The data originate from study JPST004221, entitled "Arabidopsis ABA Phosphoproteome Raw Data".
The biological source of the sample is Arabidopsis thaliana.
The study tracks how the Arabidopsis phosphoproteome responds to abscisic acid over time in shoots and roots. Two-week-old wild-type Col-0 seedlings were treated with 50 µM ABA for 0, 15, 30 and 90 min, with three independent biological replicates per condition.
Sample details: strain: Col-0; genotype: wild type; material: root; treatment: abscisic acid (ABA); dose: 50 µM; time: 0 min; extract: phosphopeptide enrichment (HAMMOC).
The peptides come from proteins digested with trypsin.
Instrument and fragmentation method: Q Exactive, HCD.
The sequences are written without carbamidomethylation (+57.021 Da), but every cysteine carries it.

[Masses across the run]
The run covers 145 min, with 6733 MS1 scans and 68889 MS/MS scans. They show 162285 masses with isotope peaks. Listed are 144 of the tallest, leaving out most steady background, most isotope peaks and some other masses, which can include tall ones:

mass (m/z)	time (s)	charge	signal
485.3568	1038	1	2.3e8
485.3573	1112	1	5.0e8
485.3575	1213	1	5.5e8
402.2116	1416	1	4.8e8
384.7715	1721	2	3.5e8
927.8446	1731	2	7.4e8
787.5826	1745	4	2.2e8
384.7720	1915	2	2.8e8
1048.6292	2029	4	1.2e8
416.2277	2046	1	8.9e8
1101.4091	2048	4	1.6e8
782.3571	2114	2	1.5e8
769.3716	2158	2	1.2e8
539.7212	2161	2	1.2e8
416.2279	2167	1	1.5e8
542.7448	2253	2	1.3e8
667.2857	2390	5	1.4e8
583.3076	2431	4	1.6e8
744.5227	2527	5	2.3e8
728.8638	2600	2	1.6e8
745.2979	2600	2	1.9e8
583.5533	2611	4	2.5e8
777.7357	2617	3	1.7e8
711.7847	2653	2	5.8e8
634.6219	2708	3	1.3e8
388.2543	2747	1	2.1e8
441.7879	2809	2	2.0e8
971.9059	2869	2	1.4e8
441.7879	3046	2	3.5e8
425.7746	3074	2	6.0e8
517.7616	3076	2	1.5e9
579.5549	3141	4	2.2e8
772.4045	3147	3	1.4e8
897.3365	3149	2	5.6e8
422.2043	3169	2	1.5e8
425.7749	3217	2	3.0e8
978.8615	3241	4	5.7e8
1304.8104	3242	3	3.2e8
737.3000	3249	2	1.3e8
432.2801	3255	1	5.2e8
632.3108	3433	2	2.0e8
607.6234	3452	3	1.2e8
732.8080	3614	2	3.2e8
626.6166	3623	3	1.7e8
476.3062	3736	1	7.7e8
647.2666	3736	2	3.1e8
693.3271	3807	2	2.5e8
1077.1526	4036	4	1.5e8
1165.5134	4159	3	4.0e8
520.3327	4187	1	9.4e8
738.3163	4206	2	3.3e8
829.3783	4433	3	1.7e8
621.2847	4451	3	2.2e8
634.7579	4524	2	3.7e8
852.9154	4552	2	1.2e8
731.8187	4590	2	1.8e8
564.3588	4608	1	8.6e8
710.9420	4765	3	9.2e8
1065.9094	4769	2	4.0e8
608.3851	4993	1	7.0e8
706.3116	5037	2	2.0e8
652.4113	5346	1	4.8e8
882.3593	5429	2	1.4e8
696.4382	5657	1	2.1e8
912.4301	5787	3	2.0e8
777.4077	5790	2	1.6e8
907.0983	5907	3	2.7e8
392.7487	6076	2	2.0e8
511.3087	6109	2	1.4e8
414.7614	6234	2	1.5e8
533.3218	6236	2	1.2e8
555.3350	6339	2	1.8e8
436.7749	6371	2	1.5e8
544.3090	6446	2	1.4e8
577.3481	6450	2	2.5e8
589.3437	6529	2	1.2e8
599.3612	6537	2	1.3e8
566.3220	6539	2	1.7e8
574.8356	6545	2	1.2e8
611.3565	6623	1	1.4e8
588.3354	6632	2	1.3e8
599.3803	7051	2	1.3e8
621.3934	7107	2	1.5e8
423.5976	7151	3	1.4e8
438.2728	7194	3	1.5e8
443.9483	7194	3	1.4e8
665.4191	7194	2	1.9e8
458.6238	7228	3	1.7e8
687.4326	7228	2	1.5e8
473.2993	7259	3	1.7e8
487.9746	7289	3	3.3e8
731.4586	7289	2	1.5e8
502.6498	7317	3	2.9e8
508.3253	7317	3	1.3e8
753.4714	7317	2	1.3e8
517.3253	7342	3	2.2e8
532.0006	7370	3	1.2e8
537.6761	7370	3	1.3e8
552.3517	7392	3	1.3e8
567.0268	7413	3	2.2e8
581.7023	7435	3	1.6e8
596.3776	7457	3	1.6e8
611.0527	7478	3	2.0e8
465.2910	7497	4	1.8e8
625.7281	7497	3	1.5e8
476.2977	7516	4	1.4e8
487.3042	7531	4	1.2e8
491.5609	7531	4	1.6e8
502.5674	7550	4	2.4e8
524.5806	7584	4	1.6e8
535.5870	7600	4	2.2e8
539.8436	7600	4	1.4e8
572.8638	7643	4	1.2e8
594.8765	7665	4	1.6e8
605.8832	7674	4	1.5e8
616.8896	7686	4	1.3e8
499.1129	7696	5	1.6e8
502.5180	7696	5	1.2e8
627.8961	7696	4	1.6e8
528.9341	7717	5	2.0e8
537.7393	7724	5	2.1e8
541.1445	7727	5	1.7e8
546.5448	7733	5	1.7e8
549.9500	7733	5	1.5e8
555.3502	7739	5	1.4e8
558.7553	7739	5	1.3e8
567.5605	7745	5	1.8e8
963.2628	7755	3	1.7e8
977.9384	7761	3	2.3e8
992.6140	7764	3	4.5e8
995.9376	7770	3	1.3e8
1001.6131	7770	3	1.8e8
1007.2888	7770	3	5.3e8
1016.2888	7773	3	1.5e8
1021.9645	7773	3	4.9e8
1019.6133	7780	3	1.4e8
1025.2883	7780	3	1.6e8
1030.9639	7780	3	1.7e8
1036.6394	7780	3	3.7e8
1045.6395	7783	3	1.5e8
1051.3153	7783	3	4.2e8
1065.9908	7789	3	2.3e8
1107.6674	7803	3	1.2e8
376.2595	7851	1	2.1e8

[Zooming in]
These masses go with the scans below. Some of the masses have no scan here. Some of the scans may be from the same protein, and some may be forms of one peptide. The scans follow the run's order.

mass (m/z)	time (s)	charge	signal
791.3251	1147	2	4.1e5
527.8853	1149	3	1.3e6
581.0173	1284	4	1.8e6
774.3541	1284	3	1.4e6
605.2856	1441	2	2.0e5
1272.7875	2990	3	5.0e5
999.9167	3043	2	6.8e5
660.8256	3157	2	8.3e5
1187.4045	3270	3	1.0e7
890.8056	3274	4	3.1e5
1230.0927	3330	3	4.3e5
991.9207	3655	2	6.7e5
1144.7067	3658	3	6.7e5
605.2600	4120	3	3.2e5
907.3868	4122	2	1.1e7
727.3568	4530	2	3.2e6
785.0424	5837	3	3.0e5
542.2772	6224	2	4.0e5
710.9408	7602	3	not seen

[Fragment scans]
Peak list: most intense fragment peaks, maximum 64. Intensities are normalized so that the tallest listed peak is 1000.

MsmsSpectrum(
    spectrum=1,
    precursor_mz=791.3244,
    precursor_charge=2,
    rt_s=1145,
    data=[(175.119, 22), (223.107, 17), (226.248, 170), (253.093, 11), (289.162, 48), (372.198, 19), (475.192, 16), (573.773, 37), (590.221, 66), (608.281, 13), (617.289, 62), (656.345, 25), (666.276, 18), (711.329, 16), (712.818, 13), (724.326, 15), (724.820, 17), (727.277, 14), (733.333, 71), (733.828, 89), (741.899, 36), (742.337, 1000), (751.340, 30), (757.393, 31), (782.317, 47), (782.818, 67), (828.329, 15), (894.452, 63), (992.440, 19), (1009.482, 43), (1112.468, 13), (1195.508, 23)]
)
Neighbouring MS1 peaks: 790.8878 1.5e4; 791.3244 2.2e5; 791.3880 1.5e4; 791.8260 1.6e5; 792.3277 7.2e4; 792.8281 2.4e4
Fragment assignments:
| m/z | ion |
|---|---|
| 175.119 | y1+ |
| 289.162 | y2+ |
| 992.440 | y8+ |
| 666.276 | y11++ |
| 475.192 | b4+ |
| 590.221 | b5+ |
| 727.277 | b6+ |
| 828.329 | b7+ |
| 1112.468 | b10+ |
| 372.198 | y3-H3PO4+ |
| 656.345 | y6-H3PO4+ |
| 757.393 | y7-H3PO4+ |
| 894.452 | y8-H3PO4+ |
| 1009.482 | y9-H3PO4+ |
| 573.773 | y10-H3PO4++ |
| 617.289 | y11-H3PO4++ |
| 1195.508 | b11-H3PO4+ |
| 223.107 | a2+ |
| 742.337 | parent-H3PO4++ |
| 782.317 | parent-H2O++ |
| 782.818 | parent-NH3++ |
| 253.093 | internal-HD |
Ranked matches: {"SYSHDHTGNLT[Phospho]NR": "99%"}

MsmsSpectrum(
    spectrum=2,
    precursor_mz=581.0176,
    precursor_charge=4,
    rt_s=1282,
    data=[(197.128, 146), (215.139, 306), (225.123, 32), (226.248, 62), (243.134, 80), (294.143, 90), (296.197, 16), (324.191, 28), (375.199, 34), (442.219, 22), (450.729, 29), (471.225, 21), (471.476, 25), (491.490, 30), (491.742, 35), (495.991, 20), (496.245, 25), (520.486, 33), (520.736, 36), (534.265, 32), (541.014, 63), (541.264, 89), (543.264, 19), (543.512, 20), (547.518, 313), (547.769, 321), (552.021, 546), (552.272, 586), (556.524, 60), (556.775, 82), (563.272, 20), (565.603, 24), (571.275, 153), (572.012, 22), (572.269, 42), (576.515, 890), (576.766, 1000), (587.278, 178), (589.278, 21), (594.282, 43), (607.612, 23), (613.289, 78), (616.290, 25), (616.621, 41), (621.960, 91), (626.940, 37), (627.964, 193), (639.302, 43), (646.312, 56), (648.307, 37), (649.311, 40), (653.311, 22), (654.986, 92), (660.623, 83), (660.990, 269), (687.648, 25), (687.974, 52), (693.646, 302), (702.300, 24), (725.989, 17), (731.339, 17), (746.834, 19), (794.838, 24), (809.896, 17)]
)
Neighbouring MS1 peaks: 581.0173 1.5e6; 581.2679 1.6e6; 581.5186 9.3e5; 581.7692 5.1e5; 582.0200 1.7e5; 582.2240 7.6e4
Fragment assignments:
| m/z | ion |
|---|---|
| 375.199 | y3+ |
| 587.278 | y5+ |
| 294.143 | y5++ |
| 450.729 | y8++ |
| 571.275 | y15+++ |
| 626.940 | y16+++ |
| 660.623 | y17+++ |
| 693.646 | y18+++ |
| 520.486 | y18++++ |
| 731.339 | y19+++ |
| 243.134 | b2+ |
| 442.219 | y8-NH3++ |
| 225.123 | b2-H2O+ |
| 324.191 | b3-H2O+ |
| 702.300 | b12-H2O++ |
| 794.838 | b14-H2O++ |
| 215.139 | a2+ |
| 556.524 | parent-H3PO4++++ |
| 576.515 | parent-H2O++++ |
| 576.766 | parent-NH3++++ |
| 543.264 | internal-RDRD |
| 520.736 | y18++++ isotope |
| 556.775 | parent-H3PO4++++ isotope |
Ranked matches: {"EIVTS[Phospho]PGRDRDDQGKPDNNK": "70%", "EIVT[Phospho]SPGRDRDDQGKPDNNK": "20%"}
Same sequence; the site is what is uncertain.

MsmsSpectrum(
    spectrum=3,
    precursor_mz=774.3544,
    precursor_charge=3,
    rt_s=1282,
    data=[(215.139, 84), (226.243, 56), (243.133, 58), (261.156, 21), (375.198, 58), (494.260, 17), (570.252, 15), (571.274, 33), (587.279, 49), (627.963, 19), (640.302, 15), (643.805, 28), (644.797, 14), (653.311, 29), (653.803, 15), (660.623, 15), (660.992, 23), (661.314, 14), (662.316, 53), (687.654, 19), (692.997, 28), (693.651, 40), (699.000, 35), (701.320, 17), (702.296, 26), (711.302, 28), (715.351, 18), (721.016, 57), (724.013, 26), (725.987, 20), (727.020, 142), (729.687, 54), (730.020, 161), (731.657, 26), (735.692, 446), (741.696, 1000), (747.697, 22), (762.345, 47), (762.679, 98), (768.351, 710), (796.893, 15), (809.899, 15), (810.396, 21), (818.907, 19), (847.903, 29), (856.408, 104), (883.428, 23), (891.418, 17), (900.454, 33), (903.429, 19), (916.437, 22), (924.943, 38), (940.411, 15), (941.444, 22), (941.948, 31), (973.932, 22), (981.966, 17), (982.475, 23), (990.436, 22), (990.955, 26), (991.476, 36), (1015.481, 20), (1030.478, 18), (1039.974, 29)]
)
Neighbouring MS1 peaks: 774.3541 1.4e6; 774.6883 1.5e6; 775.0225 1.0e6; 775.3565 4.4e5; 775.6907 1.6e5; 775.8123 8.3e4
Fragment assignments:
| m/z | ion |
|---|---|
| 261.156 | y2+ |
| 375.198 | y3+ |
| 587.279 | y5+ |
| 900.454 | y8+ |
| 1015.481 | y9+ |
| 643.805 | y11++ |
| 701.320 | y12++ |
| 856.408 | y15++ |
| 990.436 | y17++ |
| 660.623 | y17+++ |
| 1039.974 | y18++ |
| 693.651 | y18+++ |
| 243.133 | b2+ |
| 711.302 | b12++ |
| 973.932 | b17++ |
| 570.252 | y5-NH3+ |
| 883.428 | y8-NH3+ |
| 847.903 | y15-NH3++ |
| 941.444 | y17-H3PO4++ |
| 662.316 | b12-H3PO4++ |
| 702.296 | b12-H2O++ |
| 818.907 | b15-H3PO4++ |
| 924.943 | b17-H3PO4++ |
| 981.966 | b18-H3PO4++ |
| 215.139 | a2+ |
| 741.696 | parent-H3PO4+++ |
| 768.351 | parent-H2O+++ |
| 941.948 | y17-H3PO4++ isotope |
| 982.475 | b18-H3PO4++ isotope |
Ranked matches: {"EIVTS[Phospho]PGRDRDDQGKPDNNK": "65%", "EIVT[Phospho]SPGRDRDDQGKPDNNK": "30%"}
Same sequence; the site is what is uncertain.

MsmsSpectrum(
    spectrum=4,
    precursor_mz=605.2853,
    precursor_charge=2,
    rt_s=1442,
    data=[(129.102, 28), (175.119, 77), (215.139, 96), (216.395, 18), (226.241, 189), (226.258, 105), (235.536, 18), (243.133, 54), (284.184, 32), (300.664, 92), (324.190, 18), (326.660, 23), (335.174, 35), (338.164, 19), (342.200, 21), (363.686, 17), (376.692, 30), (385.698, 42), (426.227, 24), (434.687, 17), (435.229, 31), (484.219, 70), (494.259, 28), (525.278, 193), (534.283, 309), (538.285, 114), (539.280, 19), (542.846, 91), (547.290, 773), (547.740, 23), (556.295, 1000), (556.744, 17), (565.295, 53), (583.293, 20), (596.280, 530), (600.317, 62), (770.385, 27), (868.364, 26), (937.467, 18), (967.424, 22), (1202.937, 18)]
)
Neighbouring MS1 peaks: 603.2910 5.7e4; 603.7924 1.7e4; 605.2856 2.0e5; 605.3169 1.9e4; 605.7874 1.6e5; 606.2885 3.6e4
Fragment assignments:
| m/z | ion |
|---|---|
| 175.119 | y1+ |
| 600.317 | y5+ |
| 300.664 | y5++ |
| 868.364 | y7+ |
| 434.687 | y7++ |
| 967.424 | y8+ |
| 484.219 | y8++ |
| 243.133 | b2+ |
| 342.200 | b3+ |
| 583.293 | y5-NH3+ |
| 335.174 | y6-H3PO4++ |
| 770.385 | y7-H3PO4+ |
| 385.698 | y7-H3PO4++ |
| 435.229 | y8-H3PO4++ |
| 324.190 | b3-H2O+ |
| 937.467 | b9-H3PO4+ |
| 215.139 | a2+ |
| 556.295 | parent-H3PO4++ |
| 596.280 | parent-H2O++ |
Ranked matches: {"EIVTS[Phospho]PGRDR": "95%"}

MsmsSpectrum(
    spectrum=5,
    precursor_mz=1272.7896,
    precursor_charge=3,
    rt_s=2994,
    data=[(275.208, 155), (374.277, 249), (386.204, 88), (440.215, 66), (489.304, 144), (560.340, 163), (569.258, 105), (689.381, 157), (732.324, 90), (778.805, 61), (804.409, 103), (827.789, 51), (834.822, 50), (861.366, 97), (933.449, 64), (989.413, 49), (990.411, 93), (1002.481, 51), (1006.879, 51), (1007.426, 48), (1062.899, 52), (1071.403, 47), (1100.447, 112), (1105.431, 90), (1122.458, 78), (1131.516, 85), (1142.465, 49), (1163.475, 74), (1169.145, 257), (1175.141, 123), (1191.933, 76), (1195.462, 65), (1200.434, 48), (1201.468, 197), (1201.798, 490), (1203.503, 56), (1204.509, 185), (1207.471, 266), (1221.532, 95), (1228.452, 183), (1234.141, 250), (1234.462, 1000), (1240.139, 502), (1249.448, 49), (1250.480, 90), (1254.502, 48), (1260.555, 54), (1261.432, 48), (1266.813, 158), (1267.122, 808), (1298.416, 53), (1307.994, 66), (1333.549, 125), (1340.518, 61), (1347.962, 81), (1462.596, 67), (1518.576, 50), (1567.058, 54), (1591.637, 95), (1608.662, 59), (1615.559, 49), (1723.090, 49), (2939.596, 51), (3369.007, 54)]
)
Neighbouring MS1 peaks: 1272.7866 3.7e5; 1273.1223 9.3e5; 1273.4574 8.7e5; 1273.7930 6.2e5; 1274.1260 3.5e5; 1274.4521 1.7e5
Fragment assignments:
| m/z | ion |
|---|---|
| 275.208 | y2+ |
| 374.277 | y3+ |
| 489.304 | y4+ |
| 560.340 | y5+ |
| 689.381 | y6+ |
| 804.409 | y7+ |
| 933.449 | y8+ |
| 1100.447 | y9+ |
| 827.789 | y13++ |
| 1298.416 | y20++ |
| 1347.962 | y21++ |
| 386.204 | b3+ |
| 1007.426 | b8+ |
| 1122.458 | b9+ |
| 1221.532 | b10+ |
| 1608.662 | b13+ |
| 1002.481 | y9-H3PO4+ |
| 1131.516 | y10-H3PO4+ |
| 1260.555 | y11-H3PO4+ |
| 1340.518 | y11-H2O+ |
| 778.805 | y13-H3PO4++ |
| 1249.448 | y20-H3PO4++ |
| 1567.058 | y25-H3PO4++ |
| 440.215 | b4-NH3+ |
| 569.258 | b5-NH3+ |
| 732.324 | b6-NH3+ |
| 861.366 | b7-NH3+ |
| 989.413 | b8-H2O+ |
| 990.411 | b8-NH3+ |
| 1105.431 | b9-NH3+ |
| 1203.503 | b10-H2O+ |
| 1204.509 | b10-NH3+ |
| 1333.549 | b11-NH3+ |
| 1462.596 | b12-NH3+ |
| 1591.637 | b13-NH3+ |
| 1615.559 | b26-H3PO4++ |
| 1240.139 | parent-H3PO4+++ |
| 1267.122 | parent-NH3+++ |
Ranked matches: {"QKEAEYEEDVEEES[Phospho]EEES[Phospho]EEES[Phospho]EDEADVKK": "95%"}

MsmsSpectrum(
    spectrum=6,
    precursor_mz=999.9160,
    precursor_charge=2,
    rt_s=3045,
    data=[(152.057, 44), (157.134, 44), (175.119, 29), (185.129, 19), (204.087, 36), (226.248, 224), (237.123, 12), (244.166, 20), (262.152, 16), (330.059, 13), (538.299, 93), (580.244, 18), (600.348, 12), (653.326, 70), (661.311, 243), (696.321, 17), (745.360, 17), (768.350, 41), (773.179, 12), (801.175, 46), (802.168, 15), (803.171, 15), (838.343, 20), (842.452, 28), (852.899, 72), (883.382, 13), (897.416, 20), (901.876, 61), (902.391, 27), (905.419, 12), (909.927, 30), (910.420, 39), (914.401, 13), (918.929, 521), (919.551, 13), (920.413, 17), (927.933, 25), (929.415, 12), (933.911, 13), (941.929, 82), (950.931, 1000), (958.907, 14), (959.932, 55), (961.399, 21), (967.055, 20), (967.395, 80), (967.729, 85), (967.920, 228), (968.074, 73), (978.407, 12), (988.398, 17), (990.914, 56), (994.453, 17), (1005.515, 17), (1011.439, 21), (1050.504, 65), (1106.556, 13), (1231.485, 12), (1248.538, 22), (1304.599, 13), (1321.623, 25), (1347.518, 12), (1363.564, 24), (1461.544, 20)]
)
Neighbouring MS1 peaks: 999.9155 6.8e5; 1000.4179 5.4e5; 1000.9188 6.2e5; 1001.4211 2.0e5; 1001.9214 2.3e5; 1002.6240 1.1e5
Fragment assignments:
| m/z | ion |
|---|---|
| 175.119 | y1+ |
| 262.152 | y2+ |
| 538.299 | y4+ |
| 653.326 | y5+ |
| 768.350 | y6+ |
| 883.382 | y7+ |
| 1011.439 | y8+ |
| 1321.623 | y11+ |
| 661.311 | y11++ |
| 988.398 | b8+ |
| 1231.485 | b10+ |
| 1461.544 | b12+ |
| 1304.599 | y11-NH3+ |
| 745.360 | y13-H3PO4++ |
| 580.244 | b5-H3PO4+ |
| 1248.538 | b11-H3PO4+ |
| 1363.564 | b12-H3PO4+ |
| 237.123 | a2+ |
| 950.931 | parent-H3PO4++ |
| 967.920 | parent-CH4SO++ |
| 990.914 | parent-H2O++ |
Ranked matches: {"TYM[Oxidation]VS[Phospho]PGRQDDDLYSR": "98%"}

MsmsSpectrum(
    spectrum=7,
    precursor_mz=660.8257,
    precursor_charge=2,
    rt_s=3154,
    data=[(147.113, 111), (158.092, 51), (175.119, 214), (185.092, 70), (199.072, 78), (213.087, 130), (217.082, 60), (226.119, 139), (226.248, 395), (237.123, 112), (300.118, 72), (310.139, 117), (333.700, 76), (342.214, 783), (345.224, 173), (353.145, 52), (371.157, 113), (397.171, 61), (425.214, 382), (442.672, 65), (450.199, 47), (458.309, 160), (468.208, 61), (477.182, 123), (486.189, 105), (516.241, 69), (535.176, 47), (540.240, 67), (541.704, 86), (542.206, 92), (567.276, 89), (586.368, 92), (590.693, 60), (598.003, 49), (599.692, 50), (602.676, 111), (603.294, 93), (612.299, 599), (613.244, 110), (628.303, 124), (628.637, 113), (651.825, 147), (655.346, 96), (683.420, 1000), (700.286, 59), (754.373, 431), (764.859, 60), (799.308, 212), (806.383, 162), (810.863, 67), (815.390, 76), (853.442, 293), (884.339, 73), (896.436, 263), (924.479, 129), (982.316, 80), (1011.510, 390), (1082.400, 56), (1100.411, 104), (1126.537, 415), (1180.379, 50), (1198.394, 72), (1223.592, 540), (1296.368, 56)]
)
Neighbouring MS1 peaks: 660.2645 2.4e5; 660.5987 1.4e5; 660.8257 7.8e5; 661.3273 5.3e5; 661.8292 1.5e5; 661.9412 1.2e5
Fragment assignments:
| m/z | ion |
|---|---|
| 175.119 | y1+ |
| 425.214 | y3+ |
| 540.240 | y4+ |
| 754.373 | y6+ |
| 853.442 | y7+ |
| 924.479 | y8+ |
| 1011.510 | y9+ |
| 1126.537 | y10+ |
| 1223.592 | y11+ |
| 612.299 | y11++ |
| 310.139 | b3+ |
| 397.171 | b4+ |
| 468.208 | b5+ |
| 567.276 | b6+ |
| 896.436 | b9+ |
| 158.092 | y1-NH3+ |
| 603.294 | y11-H2O++ |
| 450.199 | b5-H2O+ |
| 651.825 | parent-H2O++ |
| 185.092 | internal-PD-CO |
| 213.087 | internal-PD |
| 300.118 | internal-PDS |
| 371.157 | internal-PDSA |
Ranked matches: {"PPDSAVTLDSYR": "99%"}

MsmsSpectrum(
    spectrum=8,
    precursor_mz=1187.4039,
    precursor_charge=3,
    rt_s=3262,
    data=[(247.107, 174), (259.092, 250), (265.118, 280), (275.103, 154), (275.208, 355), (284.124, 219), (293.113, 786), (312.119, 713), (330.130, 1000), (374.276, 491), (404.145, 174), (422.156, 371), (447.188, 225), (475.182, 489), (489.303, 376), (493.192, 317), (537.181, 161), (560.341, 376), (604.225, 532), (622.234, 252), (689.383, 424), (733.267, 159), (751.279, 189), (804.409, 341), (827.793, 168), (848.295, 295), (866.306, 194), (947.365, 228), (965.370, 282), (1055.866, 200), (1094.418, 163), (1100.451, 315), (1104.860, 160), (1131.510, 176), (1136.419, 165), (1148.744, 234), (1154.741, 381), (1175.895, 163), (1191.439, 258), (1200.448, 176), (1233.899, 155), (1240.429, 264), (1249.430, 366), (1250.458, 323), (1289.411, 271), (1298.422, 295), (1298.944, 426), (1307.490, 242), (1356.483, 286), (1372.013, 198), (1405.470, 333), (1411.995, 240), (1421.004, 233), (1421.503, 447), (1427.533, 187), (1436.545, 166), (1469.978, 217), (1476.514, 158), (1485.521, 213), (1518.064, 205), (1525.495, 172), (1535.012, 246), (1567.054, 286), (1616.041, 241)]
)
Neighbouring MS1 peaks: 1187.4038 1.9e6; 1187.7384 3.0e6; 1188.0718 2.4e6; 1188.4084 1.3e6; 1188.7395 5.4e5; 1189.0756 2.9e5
Against scan 5, the neutral mass is about 256.16 Da lighter. The peaks in common include that scan's y3+, y4+, y5+, y6+, y7+, y9+, y13++ and y20++. Shifted by that mass: that scan's b8+ to 751.279 (b6+ here), b9+ to 866.306 (b7+ here), b10+ to 965.370 (b8+ here).
Fragment assignments:
| m/z | ion |
|---|---|
| 275.208 | y2+ |
| 374.276 | y3+ |
| 489.303 | y4+ |
| 560.341 | y5+ |
| 689.383 | y6+ |
| 804.409 | y7+ |
| 1100.451 | y9+ |
| 827.793 | y13++ |
| 1104.860 | y17++ |
| 1233.899 | y19++ |
| 1298.422 | y20++ |
| 1405.470 | y22++ |
| 1469.978 | y23++ |
| 1616.041 | y25++ |
| 330.130 | b3+ |
| 493.192 | b4+ |
| 622.234 | b5+ |
| 751.279 | b6+ |
| 866.306 | b7+ |
| 965.370 | b8+ |
| 1094.418 | b9+ |
| 1131.510 | y10-H3PO4+ |
| 1055.866 | y17-H3PO4++ |
| 1249.430 | y20-H3PO4++ |
| 1289.411 | y20-H2O++ |
| 1356.483 | y22-H3PO4++ |
| 1421.004 | y23-H3PO4++ |
| 1485.521 | y24-H3PO4++ |
| 1525.495 | y24-H2O++ |
| 1567.054 | y25-H3PO4++ |
| 312.119 | b3-H2O+ |
| 475.182 | b4-H2O+ |
| 604.225 | b5-H2O+ |
| 733.267 | b6-H2O+ |
| 848.295 | b7-H2O+ |
| 947.365 | b8-H2O+ |
| 1154.741 | parent-H3PO4+++ |
| 259.092 | internal-EE |
| 265.118 | internal-EY-CO |
| 275.103 | internal-EY-H2O |
| 293.113 | internal-EY |
| 404.145 | internal-EYE-H2O |
| 422.156 | internal-EYE |
| 537.181 | internal-YEED |
| 1421.503 | y23-H3PO4++ isotope |
Ranked matches: {"EAEYEEDVEEES[Phospho]EEES[Phospho]EEES[Phospho]EDEADVKK": "95%"}

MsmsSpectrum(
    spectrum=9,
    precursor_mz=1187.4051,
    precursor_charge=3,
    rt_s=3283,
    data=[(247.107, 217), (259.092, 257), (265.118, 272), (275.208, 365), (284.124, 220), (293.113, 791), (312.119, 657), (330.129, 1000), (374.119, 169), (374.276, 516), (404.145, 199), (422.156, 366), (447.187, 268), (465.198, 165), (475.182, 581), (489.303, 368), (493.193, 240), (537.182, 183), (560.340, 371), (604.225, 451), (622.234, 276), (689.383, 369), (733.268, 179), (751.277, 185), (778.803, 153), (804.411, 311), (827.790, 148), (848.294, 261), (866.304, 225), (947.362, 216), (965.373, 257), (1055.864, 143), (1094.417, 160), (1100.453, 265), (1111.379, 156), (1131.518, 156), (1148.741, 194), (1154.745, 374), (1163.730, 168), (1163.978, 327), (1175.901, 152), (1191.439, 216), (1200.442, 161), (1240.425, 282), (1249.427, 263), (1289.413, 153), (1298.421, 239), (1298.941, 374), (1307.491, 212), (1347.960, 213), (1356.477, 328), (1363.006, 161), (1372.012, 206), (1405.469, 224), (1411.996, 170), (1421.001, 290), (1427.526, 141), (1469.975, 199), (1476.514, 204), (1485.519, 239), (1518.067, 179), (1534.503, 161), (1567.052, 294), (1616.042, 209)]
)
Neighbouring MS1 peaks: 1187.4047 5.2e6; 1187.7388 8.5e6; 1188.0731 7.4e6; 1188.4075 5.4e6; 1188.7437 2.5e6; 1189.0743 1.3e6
Same precursor as scan 8 and at about the same time. Recurring here: that scan's y6+, y7+, y9+, y13++, y20++, y22++, y23++ and y25++.
Fragment assignments:
| m/z | ion |
|---|---|
| 275.208 | y2+ |
| 374.276 | y3+ |
| 489.303 | y4+ |
| 560.340 | y5+ |
| 689.383 | y6+ |
| 804.411 | y7+ |
| 1100.453 | y9+ |
| 827.790 | y13++ |
| 1298.421 | y20++ |
| 1347.960 | y21++ |
| 1405.469 | y22++ |
| 1469.975 | y23++ |
| 1534.503 | y24++ |
| 1616.042 | y25++ |
| 330.129 | b3+ |
| 493.193 | b4+ |
| 622.234 | b5+ |
| 751.277 | b6+ |
| 866.304 | b7+ |
| 965.373 | b8+ |
| 1094.417 | b9+ |
| 1131.518 | y10-H3PO4+ |
| 778.803 | y13-H3PO4++ |
| 1055.864 | y17-H3PO4++ |
| 1249.427 | y20-H3PO4++ |
| 1289.413 | y20-H2O++ |
| 1356.477 | y22-H3PO4++ |
| 1421.001 | y23-H3PO4++ |
| 1485.519 | y24-H3PO4++ |
| 1567.052 | y25-H3PO4++ |
| 312.119 | b3-H2O+ |
| 475.182 | b4-H2O+ |
| 604.225 | b5-H2O+ |
| 733.268 | b6-H2O+ |
| 848.294 | b7-H2O+ |
| 947.362 | b8-H2O+ |
| 465.198 | a4+ |
| 1154.745 | parent-H3PO4+++ |
| 259.092 | internal-EE |
| 265.118 | internal-EY-CO |
| 293.113 | internal-EY |
| 374.119 | internal-EED |
| 404.145 | internal-EYE-H2O |
| 422.156 | internal-EYE |
| 537.182 | internal-YEED |
Ranked matches: {"EAEYEEDVEEES[Phospho]EEES[Phospho]EEES[Phospho]EDEADVKK": "95%"}

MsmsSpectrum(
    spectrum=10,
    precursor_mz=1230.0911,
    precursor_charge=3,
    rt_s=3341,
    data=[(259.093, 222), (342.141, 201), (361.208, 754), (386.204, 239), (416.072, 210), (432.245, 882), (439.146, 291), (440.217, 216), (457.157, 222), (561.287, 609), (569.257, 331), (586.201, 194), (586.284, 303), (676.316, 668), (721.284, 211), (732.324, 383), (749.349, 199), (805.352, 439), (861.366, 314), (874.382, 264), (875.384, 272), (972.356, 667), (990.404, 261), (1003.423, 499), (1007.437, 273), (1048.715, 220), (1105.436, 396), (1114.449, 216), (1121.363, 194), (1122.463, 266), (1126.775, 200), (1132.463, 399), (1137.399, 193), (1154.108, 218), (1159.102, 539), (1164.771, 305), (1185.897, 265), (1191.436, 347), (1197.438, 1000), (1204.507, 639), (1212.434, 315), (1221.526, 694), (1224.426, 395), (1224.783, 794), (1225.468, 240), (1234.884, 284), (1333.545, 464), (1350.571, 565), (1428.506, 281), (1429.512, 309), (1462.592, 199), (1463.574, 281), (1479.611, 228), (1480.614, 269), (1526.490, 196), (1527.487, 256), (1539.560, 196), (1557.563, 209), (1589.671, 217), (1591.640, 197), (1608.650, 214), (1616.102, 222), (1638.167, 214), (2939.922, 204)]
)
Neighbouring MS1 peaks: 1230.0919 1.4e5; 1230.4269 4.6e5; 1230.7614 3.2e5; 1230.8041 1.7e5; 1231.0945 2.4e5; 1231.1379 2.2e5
Against scan 5, this peptide measures about 128.10 Da lighter. Shared peaks include scan 5's b3+, b8+, b9+, b10+ and b13+. Moved by the same mass: that scan's y4+ to 361.208 (y3+ here), y5+ to 432.245 (y4+ here), y6+ to 561.287 (y5+ here), y7+ to 676.316 (y6+ here), y8+ to 805.352 (y7+ here).
Fragment assignments:
| m/z | ion |
|---|---|
| 361.208 | y3+ |
| 432.245 | y4+ |
| 561.287 | y5+ |
| 676.316 | y6+ |
| 805.352 | y7+ |
| 972.356 | y8+ |
| 1526.490 | y12+ |
| 2939.922 | y23+ |
| 386.204 | b3+ |
| 586.284 | b5+ |
| 749.349 | b6+ |
| 1007.437 | b8+ |
| 1122.463 | b9+ |
| 1221.526 | b10+ |
| 1350.571 | b11+ |
| 1479.611 | b12+ |
| 1608.650 | b13+ |
| 874.382 | y8-H3PO4+ |
| 1003.423 | y9-H3PO4+ |
| 1132.463 | y10-H3PO4+ |
| 1212.434 | y10-H2O+ |
| 1428.506 | y12-H3PO4+ |
| 1557.563 | y13-H3PO4+ |
| 440.217 | b4-NH3+ |
| 569.257 | b5-NH3+ |
| 732.324 | b6-NH3+ |
| 861.366 | b7-NH3+ |
| 990.404 | b8-NH3+ |
| 1105.436 | b9-NH3+ |
| 1204.507 | b10-NH3+ |
| 1333.545 | b11-NH3+ |
| 1462.592 | b12-NH3+ |
| 1591.640 | b13-NH3+ |
| 1197.438 | parent-H3PO4+++ |
| 1224.426 | parent-NH3+++ |
| 259.093 | internal-EE |
| 875.384 | y8-H3PO4+ isotope |
| 1429.512 | y12-H3PO4+ isotope |
| 1480.614 | b12+ isotope |
| 1527.487 | y12+ isotope |
Ranked matches: {"QKEAEYEEDVEEES[Phospho]EEES[Phospho]EEES[Phospho]EDEADVK": "95%"}

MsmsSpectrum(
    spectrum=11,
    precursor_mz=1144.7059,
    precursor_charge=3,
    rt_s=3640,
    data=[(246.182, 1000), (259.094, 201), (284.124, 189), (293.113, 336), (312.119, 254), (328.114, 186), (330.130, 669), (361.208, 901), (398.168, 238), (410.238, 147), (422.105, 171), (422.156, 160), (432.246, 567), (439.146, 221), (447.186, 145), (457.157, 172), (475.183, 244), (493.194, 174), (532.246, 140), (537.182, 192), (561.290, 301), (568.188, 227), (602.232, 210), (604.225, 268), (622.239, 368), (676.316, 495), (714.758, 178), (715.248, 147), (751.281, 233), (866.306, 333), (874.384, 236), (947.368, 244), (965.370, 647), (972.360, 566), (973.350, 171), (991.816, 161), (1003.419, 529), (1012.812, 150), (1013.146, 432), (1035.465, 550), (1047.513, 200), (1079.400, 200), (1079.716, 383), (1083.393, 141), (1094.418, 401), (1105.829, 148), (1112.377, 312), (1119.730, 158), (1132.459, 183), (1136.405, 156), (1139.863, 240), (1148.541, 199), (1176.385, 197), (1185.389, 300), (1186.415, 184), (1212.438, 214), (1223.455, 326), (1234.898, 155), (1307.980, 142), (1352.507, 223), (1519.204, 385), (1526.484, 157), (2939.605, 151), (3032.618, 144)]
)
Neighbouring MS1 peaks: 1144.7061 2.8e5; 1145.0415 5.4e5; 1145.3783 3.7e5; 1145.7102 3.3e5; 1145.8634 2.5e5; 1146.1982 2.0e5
Against scan 8, this peptide measures about 128.09 Da lighter. Shared peaks include that scan's b3+, b4+, b5+, b6+, b7+, b8+ and b9+. Moved by the same mass: that scan's y3+ to 246.182 (y2+ here), y4+ to 361.208 (y3+ here), y5+ to 432.246 (y4+ here), y6+ to 561.290 (y5+ here), y7+ to 676.316 (y6+ here).
Fragment assignments:
| m/z | ion |
|---|---|
| 246.182 | y2+ |
| 361.208 | y3+ |
| 432.246 | y4+ |
| 561.290 | y5+ |
| 676.316 | y6+ |
| 972.360 | y8+ |
| 1526.484 | y12+ |
| 330.130 | b3+ |
| 493.194 | b4+ |
| 622.239 | b5+ |
| 751.281 | b6+ |
| 866.306 | b7+ |
| 965.370 | b8+ |
| 1094.418 | b9+ |
| 1223.455 | b10+ |
| 1352.507 | b11+ |
| 874.384 | y8-H3PO4+ |
| 1003.419 | y9-H3PO4+ |
| 1083.393 | y9-H2O+ |
| 1132.459 | y10-H3PO4+ |
| 1212.438 | y10-H2O+ |
| 714.758 | y12-H3PO4++ |
| 991.816 | y16-H3PO4++ |
| 1185.389 | y19-H3PO4++ |
| 312.119 | b3-H2O+ |
| 475.183 | b4-H2O+ |
| 604.225 | b5-H2O+ |
| 947.368 | b8-H2O+ |
| 259.094 | internal-EE |
| 293.113 | internal-EY |
| 422.156 | internal-EYE |
| 537.182 | internal-YEED |
Ranked matches: {"EAEYEEDVEEES[Phospho]EEES[Phospho]EEES[Phospho]EDEADVK": "90%"}

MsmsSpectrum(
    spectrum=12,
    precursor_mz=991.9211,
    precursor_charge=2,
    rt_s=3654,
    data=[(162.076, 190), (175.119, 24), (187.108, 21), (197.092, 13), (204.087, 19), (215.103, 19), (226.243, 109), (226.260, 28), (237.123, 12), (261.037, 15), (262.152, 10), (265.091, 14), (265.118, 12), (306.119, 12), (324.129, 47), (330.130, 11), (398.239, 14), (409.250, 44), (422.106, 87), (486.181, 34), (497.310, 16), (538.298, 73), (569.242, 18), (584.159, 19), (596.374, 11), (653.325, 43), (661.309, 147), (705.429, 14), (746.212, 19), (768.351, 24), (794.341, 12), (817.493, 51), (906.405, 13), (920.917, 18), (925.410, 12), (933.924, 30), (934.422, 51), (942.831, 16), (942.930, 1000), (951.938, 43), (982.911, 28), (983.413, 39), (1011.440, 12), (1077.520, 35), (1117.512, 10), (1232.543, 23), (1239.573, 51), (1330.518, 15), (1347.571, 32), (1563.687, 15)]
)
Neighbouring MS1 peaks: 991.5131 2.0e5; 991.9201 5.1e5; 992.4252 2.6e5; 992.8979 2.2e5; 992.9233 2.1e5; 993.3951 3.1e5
Compared with scan 6, the neutral mass is about 15.99 Da lighter. Shared peaks include that scan's y1+, y2+, y4+, y5+, y6+, y8+ and y11++.
Fragment assignments:
| m/z | ion |
|---|---|
| 175.119 | y1+ |
| 262.152 | y2+ |
| 538.298 | y4+ |
| 653.325 | y5+ |
| 768.351 | y6+ |
| 1011.440 | y8+ |
| 661.309 | y11++ |
| 794.341 | y13++ |
| 265.118 | b2+ |
| 1330.518 | b11+ |
| 1117.512 | b10-H3PO4+ |
| 1232.543 | b11-H3PO4+ |
| 1347.571 | b12-H3PO4+ |
| 237.123 | a2+ |
| 942.930 | parent-H3PO4++ |
| 982.911 | parent-H2O++ |
| 983.413 | parent-NH3++ |
Ranked matches: {"TYMVS[Phospho]PGRQDDDLYSR": "99%"}

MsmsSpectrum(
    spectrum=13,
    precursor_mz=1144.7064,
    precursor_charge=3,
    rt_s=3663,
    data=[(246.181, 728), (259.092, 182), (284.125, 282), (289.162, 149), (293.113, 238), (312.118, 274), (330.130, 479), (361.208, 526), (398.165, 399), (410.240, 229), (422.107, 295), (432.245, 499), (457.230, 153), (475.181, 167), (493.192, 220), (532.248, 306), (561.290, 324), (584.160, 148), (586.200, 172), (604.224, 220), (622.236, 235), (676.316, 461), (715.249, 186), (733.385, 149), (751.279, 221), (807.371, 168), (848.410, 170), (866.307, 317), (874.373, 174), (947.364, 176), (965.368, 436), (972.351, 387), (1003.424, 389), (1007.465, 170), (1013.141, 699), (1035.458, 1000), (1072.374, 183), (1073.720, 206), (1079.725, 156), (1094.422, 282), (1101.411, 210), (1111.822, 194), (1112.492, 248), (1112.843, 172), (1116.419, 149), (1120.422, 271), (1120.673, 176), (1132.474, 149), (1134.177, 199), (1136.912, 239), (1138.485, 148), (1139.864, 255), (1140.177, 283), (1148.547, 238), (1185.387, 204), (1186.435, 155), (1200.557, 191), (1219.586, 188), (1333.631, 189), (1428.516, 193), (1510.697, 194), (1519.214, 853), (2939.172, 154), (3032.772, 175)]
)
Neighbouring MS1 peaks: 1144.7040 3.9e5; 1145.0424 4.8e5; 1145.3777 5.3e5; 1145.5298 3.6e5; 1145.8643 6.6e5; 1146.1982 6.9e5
The same precursor as scan 11 and at about the same time. Shared peaks include scan 11's b8+, b9+, y2+, y3+, y4+, y5+, y6+ and y8+.
Fragment assignments:
| m/z | ion |
|---|---|
| 246.181 | y2+ |
| 361.208 | y3+ |
| 432.245 | y4+ |
| 561.290 | y5+ |
| 676.316 | y6+ |
| 972.351 | y8+ |
| 1101.411 | y9+ |
| 330.130 | b3+ |
| 493.192 | b4+ |
| 622.236 | b5+ |
| 751.279 | b6+ |
| 866.307 | b7+ |
| 965.368 | b8+ |
| 1094.422 | b9+ |
| 874.373 | y8-H3PO4+ |
| 1003.424 | y9-H3PO4+ |
| 1132.474 | y10-H3PO4+ |
| 1428.516 | y12-H3PO4+ |
| 1185.387 | y19-H3PO4++ |
| 312.118 | b3-H2O+ |
| 475.181 | b4-H2O+ |
| 604.224 | b5-H2O+ |
| 947.364 | b8-H2O+ |
| 259.092 | internal-EE |
| 293.113 | internal-EY |
Ranked matches: {"EAEYEEDVEEES[Phospho]EEES[Phospho]EEES[Phospho]EDEADVK": "90%"}

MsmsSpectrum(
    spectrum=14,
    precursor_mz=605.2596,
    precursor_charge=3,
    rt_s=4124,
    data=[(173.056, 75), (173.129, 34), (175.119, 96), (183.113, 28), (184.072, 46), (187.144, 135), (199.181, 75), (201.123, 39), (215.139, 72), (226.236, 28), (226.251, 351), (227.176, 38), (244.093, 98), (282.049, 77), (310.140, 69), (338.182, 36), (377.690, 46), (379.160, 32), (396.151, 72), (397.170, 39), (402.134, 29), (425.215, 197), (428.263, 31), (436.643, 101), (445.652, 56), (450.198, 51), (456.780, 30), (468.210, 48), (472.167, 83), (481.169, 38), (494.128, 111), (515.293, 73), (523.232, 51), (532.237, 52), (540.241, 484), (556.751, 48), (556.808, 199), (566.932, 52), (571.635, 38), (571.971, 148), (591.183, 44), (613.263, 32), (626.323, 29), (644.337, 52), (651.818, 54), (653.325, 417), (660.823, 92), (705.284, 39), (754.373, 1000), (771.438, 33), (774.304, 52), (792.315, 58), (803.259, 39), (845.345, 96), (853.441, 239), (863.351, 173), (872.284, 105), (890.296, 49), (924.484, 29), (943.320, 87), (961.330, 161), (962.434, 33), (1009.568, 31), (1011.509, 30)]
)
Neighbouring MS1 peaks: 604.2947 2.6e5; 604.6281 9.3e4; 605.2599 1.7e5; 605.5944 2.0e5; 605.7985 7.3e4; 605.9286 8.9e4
Compared with scan 7, this peptide measures about 493.12 Da heavier. Shared peaks include scan 7's y1+, y3+, y4+, y6+, y7+, y8+ and y9+. Moved by the same mass: scan 7's b3+ to 803.259 (b7+ here), b4+ to 890.296 (b8+ here), b5+ to 961.330 (b9+ here).
Fragment assignments:
| m/z | ion |
|---|---|
| 175.119 | y1+ |
| 338.182 | y2+ |
| 425.215 | y3+ |
| 540.241 | y4+ |
| 653.325 | y5+ |
| 754.373 | y6+ |
| 377.690 | y6++ |
| 853.441 | y7+ |
| 924.484 | y8+ |
| 1011.509 | y9+ |
| 660.823 | y12++ |
| 282.049 | b2+ |
| 494.128 | b4+ |
| 591.183 | b5+ |
| 803.259 | b7+ |
| 890.296 | b8+ |
| 961.330 | b9+ |
| 651.818 | y12-H2O++ |
| 184.072 | b2-H3PO4+ |
| 396.151 | b4-H3PO4+ |
| 705.284 | b7-H3PO4+ |
| 792.315 | b8-H3PO4+ |
| 872.284 | b8-H2O+ |
| 863.351 | b9-H3PO4+ |
| 943.320 | b9-H2O+ |
| 173.129 | internal-VT-CO |
| 183.113 | internal-VT-H2O |
| 187.144 | internal-TL-CO |
| 201.123 | internal-VT |
| 215.139 | internal-TL |
| 310.140 | internal-PDP |
| 397.170 | internal-PPDS |
| 468.210 | internal-PPDSA |
Ranked matches: {"NS[Phospho]PDPPDSAVTLDSYR": "99%"}

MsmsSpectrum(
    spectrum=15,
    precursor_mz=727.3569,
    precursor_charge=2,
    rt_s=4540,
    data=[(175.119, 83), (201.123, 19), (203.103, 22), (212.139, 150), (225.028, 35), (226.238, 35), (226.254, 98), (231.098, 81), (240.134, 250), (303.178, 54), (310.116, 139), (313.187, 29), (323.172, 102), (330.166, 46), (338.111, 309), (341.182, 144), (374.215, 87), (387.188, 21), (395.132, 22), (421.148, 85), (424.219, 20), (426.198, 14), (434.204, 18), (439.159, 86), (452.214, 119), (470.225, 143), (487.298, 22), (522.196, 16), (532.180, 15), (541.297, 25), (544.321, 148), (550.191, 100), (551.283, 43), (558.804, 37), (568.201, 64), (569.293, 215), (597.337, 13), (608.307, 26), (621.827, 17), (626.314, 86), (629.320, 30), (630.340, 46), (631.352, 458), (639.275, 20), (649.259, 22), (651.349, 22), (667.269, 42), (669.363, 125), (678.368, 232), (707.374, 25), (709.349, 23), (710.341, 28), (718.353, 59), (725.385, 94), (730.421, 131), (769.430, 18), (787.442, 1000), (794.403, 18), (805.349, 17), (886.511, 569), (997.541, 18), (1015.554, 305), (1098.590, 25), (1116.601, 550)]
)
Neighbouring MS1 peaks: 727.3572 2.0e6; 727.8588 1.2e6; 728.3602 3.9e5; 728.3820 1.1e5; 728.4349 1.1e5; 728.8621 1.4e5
Fragment assignments:
| m/z | ion |
|---|---|
| 175.119 | y1+ |
| 303.178 | y2+ |
| 374.215 | y3+ |
| 487.298 | y4+ |
| 544.321 | y5+ |
| 631.352 | y6+ |
| 730.421 | y7+ |
| 787.442 | y8+ |
| 886.511 | y9+ |
| 1015.554 | y10+ |
| 1116.601 | y11+ |
| 558.804 | y11++ |
| 225.028 | b2+ |
| 338.111 | b3+ |
| 439.159 | b4+ |
| 568.201 | b5+ |
| 667.269 | b6+ |
| 769.430 | y8-H2O+ |
| 997.541 | y10-H2O+ |
| 1098.590 | y11-H2O+ |
| 240.134 | b3-H3PO4+ |
| 341.182 | b4-H3PO4+ |
| 421.148 | b4-H2O+ |
| 470.225 | b5-H3PO4+ |
| 550.191 | b5-H2O+ |
| 569.293 | b6-H3PO4+ |
| 649.259 | b6-H2O+ |
| 626.314 | b7-H3PO4+ |
| 725.385 | b8-H3PO4+ |
| 805.349 | b8-H2O+ |
| 310.116 | a3+ |
| 639.275 | a6+ |
| 678.368 | parent-H3PO4++ |
| 718.353 | parent-H2O++ |
| 203.103 | internal-TE-CO |
| 231.098 | internal-TE |
| 313.187 | internal-LAQ |
| 330.166 | internal-TEV |
| 387.188 | internal-TEVG |
Ranked matches: {"S[Phospho]GLTEVGVSGLAQR": "99%"}

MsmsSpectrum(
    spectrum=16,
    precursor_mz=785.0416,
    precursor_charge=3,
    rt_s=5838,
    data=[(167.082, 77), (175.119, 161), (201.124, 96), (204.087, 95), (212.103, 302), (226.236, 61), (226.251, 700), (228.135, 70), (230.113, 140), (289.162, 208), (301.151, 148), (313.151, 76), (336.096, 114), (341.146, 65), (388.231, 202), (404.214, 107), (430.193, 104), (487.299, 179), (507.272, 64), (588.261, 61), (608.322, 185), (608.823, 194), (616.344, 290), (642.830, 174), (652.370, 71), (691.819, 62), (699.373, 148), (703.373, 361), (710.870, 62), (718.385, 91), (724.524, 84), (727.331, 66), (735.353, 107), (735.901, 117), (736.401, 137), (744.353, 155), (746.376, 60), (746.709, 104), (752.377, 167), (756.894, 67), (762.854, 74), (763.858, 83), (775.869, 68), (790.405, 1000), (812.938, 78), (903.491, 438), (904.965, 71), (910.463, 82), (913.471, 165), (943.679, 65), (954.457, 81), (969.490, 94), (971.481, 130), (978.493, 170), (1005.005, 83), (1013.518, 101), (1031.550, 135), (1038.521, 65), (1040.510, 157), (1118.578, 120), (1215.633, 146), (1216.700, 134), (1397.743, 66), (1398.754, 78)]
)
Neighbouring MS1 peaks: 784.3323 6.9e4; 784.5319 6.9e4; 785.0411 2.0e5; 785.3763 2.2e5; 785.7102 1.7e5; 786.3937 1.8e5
Fragment assignments:
| m/z | ion |
|---|---|
| 175.119 | y1+ |
| 289.162 | y2+ |
| 388.231 | y3+ |
| 487.299 | y4+ |
| 616.344 | y5+ |
| 703.373 | y6+ |
| 790.405 | y7+ |
| 903.491 | y8+ |
| 1031.550 | y9+ |
| 1118.578 | y10+ |
| 1215.633 | y11+ |
| 608.322 | y11++ |
| 691.819 | y12++ |
| 230.113 | b3+ |
| 301.151 | b4+ |
| 430.193 | b5+ |
| 744.353 | b8+ |
| 971.481 | b10+ |
| 507.272 | y9-H2O++ |
| 642.830 | y12-H3PO4++ |
| 1397.743 | y13-H3PO4+ |
| 699.373 | y13-H3PO4++ |
| 812.938 | y15-H3PO4++ |
| 913.471 | y17-H3PO4++ |
| 212.103 | b3-H2O+ |
| 727.331 | b8-NH3+ |
| 954.457 | b10-NH3+ |
| 1040.510 | b11-H3PO4+ |
| 752.377 | parent-H3PO4+++ |
| 201.124 | internal-LS |
| 228.135 | internal-NL |
| 313.151 | internal-PSQ |
| 608.823 | y11++ isotope |
| 1398.754 | y13-H3PO4+ isotope |
Ranked matches: {"ASAAESNLNLS[Phospho]PSQLSSEVVNR": "99%"}

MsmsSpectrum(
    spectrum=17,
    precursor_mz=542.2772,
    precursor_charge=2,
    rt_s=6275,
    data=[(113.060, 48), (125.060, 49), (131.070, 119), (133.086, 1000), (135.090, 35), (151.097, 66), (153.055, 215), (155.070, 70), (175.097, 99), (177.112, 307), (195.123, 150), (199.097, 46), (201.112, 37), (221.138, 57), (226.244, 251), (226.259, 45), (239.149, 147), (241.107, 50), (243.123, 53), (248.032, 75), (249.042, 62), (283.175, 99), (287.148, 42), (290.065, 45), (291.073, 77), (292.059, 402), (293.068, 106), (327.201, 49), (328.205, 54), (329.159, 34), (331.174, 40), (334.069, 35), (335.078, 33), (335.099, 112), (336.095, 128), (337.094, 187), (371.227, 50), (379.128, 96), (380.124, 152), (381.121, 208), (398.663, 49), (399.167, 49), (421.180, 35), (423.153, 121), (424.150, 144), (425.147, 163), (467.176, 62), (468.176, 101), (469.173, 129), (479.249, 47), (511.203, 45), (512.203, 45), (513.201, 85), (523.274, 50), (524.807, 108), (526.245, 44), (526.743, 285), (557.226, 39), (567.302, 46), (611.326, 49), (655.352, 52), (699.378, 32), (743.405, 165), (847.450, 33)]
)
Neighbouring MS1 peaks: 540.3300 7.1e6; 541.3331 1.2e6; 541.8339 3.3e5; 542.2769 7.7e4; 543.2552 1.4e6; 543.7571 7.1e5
Fragment assignments: none
Ranked matches: not identified

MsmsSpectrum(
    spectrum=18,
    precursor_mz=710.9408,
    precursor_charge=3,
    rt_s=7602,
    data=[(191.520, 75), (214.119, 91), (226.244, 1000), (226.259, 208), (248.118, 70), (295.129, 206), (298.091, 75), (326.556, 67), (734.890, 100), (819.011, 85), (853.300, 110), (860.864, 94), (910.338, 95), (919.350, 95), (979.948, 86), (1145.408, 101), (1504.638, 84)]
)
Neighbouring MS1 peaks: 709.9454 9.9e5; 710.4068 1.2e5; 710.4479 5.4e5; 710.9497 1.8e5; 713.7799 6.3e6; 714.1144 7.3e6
Fragment assignments: none
Ranked matches: no confident match

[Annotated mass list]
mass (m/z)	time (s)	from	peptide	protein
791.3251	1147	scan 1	SYSHDHTGNLT[Phospho]NR	CDKC-1 (or a close relative)
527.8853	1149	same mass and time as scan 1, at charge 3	SYSHDHTGNLT[Phospho]NR	CDKC-1 (or a close relative)
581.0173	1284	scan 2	EIVTS[Phospho]PGRDRDDQGKPDNNK (site uncertain)	CDKC-1 (or a close relative)
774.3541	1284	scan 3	EIVTS[Phospho]PGRDRDDQGKPDNNK (site uncertain)	CDKC-1 (or a close relative)
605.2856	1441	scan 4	EIVTS[Phospho]PGRDR	CDKC-1 (or a close relative)
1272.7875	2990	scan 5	QKEAEYEEDVEEES[Phospho]EEES[Phospho]EEES[Phospho]EDEADVKK	MUSE7
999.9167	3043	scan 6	TYM[Oxidation]VS[Phospho]PGRQDDDLYSR	DCD (Development and Cell Death) domain protein (F4IUS3)
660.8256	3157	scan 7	PPDSAVTLDSYR	DCD (Development and Cell Death) domain protein (F4IUS3)
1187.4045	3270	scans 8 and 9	EAEYEEDVEEES[Phospho]EEES[Phospho]EEES[Phospho]EDEADVKK	MUSE7
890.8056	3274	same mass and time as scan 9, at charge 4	EAEYEEDVEEES[Phospho]EEES[Phospho]EEES[Phospho]EDEADVKK	MUSE7
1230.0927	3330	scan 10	QKEAEYEEDVEEES[Phospho]EEES[Phospho]EEES[Phospho]EDEADVK	MUSE7
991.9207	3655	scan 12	TYMVS[Phospho]PGRQDDDLYSR	DCD (Development and Cell Death) domain protein (F4IUS3)
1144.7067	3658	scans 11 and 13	EAEYEEDVEEES[Phospho]EEES[Phospho]EEES[Phospho]EDEADVK	MUSE7
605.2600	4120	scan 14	NS[Phospho]PDPPDSAVTLDSYR	DCD (Development and Cell Death) domain protein (F4IUS3)
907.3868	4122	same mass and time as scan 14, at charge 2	NS[Phospho]PDPPDSAVTLDSYR	DCD (Development and Cell Death) domain protein (F4IUS3)
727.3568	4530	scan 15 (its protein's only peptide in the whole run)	S[Phospho]GLTEVGVSGLAQR	BIR2 (rests on one peptide)
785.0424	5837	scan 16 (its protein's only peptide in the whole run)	ASAAESNLNLS[Phospho]PSQLSSEVVNR	Uncharacterized protein (A0A5S9WTS7) (rests on one peptide)
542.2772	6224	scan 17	unlabelled	-
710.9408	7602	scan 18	unlabelled	-

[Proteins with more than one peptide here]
- Scans 1, 2, 3 and 4: 3 peptides of Cyclin-dependent kinase C-1 (CDKC-1, Q9LFT8). These scans cover residues 90-109 and 188-200 of its 505 residues. Each could also come from a close relative.
- Scans 5, 8, 9, 10, 11 and 13: 4 peptides of 28 kDa heat/acid-stable phosphoprotein-like protein (MUSE7, Q9FNM0). These scans cover residues 36-65 of its 164 residues.
- Scans 6, 7, 12 and 14: 3 peptides of DCD (Development and Cell Death) domain protein (At2g32910, F4IUS3). These scans cover residues 598-613 and 631-646 of its 691 residues.